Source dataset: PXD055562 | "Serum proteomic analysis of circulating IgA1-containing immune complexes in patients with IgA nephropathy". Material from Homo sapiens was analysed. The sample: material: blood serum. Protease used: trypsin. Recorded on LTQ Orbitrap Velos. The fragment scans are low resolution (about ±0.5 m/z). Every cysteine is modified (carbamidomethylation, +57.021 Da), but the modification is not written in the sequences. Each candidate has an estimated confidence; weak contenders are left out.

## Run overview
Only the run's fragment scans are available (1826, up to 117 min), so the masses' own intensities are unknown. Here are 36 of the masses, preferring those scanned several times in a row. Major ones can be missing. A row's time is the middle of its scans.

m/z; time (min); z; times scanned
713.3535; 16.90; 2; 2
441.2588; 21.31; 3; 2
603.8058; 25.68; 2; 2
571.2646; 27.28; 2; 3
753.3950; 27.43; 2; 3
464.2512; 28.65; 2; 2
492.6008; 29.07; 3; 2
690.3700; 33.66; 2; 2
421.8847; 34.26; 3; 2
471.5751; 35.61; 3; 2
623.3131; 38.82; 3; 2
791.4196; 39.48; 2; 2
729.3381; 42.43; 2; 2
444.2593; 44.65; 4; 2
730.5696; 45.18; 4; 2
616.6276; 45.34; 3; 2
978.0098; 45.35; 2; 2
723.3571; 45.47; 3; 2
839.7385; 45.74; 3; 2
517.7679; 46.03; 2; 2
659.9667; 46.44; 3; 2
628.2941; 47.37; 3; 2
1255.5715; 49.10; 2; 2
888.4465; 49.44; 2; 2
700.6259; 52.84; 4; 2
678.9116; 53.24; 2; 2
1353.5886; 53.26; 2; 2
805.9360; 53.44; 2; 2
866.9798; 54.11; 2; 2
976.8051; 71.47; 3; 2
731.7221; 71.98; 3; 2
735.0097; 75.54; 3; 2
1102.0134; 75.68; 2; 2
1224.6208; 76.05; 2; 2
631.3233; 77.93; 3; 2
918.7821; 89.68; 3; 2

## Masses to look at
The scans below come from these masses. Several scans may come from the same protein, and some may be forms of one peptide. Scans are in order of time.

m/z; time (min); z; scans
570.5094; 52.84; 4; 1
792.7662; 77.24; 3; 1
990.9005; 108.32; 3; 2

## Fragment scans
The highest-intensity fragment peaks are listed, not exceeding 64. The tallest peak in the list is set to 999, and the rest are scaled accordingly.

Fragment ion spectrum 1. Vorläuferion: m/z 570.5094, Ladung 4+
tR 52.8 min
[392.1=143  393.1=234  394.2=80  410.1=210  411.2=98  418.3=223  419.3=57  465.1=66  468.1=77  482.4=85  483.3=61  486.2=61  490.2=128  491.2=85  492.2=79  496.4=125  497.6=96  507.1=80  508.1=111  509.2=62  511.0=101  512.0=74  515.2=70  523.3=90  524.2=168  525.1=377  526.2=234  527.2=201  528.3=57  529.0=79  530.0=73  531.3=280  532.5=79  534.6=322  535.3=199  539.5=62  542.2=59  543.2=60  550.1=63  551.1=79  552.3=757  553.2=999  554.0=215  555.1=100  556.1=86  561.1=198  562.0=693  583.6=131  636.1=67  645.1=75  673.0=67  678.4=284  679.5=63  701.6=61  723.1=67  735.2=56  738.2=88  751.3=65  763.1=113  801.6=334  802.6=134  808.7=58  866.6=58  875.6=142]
Interpretation: DMHQGSELSRM(ox)GVSEASTGQR
Probability correct: 50%
Other possibilities: DM(ox)HQGSELSRMGVSEASTGQR (confidence 40%)
Source protein: Oxysterol-binding protein-related protein 7 (OSBPL7, Q9BZF2)
Peak identities for the first candidate:
* 418.3 = y8++
* 496.4 = y10++
* 393.1 = b7++
* 531.3 = y5-NH3
* 552.3 = b5-NH3
* 532.5 = y5-NH3 13C

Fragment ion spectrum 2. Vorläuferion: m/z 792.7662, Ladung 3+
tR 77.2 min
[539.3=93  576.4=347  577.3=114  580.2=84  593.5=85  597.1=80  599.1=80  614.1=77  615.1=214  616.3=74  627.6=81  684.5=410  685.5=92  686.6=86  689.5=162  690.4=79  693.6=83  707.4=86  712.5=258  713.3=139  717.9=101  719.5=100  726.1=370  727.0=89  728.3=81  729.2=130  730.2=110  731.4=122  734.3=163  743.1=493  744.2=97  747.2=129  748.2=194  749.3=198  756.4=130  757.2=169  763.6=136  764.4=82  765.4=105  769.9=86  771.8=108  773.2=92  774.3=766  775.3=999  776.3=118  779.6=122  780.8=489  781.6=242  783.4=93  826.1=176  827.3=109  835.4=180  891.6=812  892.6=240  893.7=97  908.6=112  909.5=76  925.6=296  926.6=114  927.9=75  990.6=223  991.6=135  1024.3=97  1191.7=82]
Interpretation: QTVNLQLQPYSLVTTLNSDLK with an M+1 precursor
Probability correct: 70%
Other possibilities: other (confidence 30%)
Source protein: Apolipoprotein B-100 (APOB, P04114), if the peptide is right
Peak identities:
* 576.4 = y5
* 689.5 = y6
* 891.6 = y8
* 990.6 = y9
* 726.1 = y13++
* 1024.3 = y18++
* 925.6 = b8
* 593.5 = b10++
* 693.6 = b12++
* 743.1 = b13++
* 539.3 = b5-NH3
* 684.5 = b6 or b12-H2O++
* 577.3 = y5 13C
* 690.4 = y6 13C
* 892.6 = y8 13C
* 926.6 = b8 13C
* 991.6 = y9 13C

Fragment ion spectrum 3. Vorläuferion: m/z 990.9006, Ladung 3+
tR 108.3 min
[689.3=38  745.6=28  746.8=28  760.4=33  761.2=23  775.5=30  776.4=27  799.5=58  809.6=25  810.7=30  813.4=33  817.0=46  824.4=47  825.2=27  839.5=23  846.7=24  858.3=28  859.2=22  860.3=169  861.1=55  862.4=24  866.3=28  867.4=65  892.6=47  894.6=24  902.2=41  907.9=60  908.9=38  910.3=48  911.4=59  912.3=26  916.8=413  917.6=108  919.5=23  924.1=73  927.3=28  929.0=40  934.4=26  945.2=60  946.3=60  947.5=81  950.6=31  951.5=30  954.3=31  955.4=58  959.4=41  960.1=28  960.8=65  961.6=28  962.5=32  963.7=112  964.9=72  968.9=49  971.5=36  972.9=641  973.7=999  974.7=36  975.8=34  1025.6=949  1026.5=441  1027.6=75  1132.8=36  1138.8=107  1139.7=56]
Interpretation: VHANPLLIDVVTYLVALIPEPSAQQLR with an M+1 precursor
Probability correct: 45%
Other possibilities: other (confidence 55%)
Source protein: Apolipoprotein B-100 (APOB, P04114), if the peptide is right
Peak identities:
* 799.5 = y7
* 1025.6 = y9
* 1138.8 = y10
* 745.6 = b7
* 860.3 = b16++
* 916.8 = b17++
* 972.9 = b18++
* 1026.5 = y9 13C
* 1139.7 = y10 13C

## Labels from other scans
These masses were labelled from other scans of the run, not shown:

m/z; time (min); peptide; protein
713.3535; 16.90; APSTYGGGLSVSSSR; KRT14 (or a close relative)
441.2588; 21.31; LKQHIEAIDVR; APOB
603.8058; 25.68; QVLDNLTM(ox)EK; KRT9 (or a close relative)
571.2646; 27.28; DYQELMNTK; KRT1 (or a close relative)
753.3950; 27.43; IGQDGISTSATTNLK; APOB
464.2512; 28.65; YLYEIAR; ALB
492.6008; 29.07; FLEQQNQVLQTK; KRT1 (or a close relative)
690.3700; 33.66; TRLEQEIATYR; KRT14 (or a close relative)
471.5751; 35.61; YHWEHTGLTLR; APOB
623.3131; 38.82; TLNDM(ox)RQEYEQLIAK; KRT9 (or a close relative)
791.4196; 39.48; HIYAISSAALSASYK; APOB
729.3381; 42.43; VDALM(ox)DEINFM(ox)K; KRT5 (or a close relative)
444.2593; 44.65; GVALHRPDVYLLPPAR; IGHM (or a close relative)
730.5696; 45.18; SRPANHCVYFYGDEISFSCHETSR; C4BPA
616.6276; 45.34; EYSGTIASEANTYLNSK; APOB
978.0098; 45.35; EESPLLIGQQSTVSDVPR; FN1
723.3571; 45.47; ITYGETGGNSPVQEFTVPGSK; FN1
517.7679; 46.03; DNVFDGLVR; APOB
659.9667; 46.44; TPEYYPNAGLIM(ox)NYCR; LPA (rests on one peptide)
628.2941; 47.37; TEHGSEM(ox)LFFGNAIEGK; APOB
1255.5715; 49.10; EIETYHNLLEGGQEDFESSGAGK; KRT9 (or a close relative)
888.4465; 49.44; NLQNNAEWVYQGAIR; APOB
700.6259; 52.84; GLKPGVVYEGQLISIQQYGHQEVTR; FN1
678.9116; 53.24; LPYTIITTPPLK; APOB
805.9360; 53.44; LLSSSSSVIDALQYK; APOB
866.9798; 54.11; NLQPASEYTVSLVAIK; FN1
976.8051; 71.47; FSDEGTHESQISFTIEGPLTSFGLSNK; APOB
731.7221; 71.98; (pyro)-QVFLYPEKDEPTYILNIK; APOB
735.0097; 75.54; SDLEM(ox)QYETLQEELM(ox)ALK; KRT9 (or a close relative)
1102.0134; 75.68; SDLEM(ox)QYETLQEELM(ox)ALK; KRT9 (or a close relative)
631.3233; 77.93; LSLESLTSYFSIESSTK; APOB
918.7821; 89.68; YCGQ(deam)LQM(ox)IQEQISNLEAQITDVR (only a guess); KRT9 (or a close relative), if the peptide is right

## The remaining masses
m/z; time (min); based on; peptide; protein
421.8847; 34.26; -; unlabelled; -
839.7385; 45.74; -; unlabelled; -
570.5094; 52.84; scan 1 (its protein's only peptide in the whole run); DMHQGSELSRM(ox)GVSEASTGQR (site uncertain); OSBPL7 (rests on one peptide)
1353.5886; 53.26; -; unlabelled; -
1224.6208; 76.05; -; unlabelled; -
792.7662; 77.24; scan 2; QTVNLQLQPYSLVTTLNSDLK with an M+1 precursor (uncertain); APOB, if the peptide is right
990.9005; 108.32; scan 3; VHANPLLIDVVTYLVALIPEPSAQQLR with an M+1 precursor (only a guess); APOB, if the peptide is right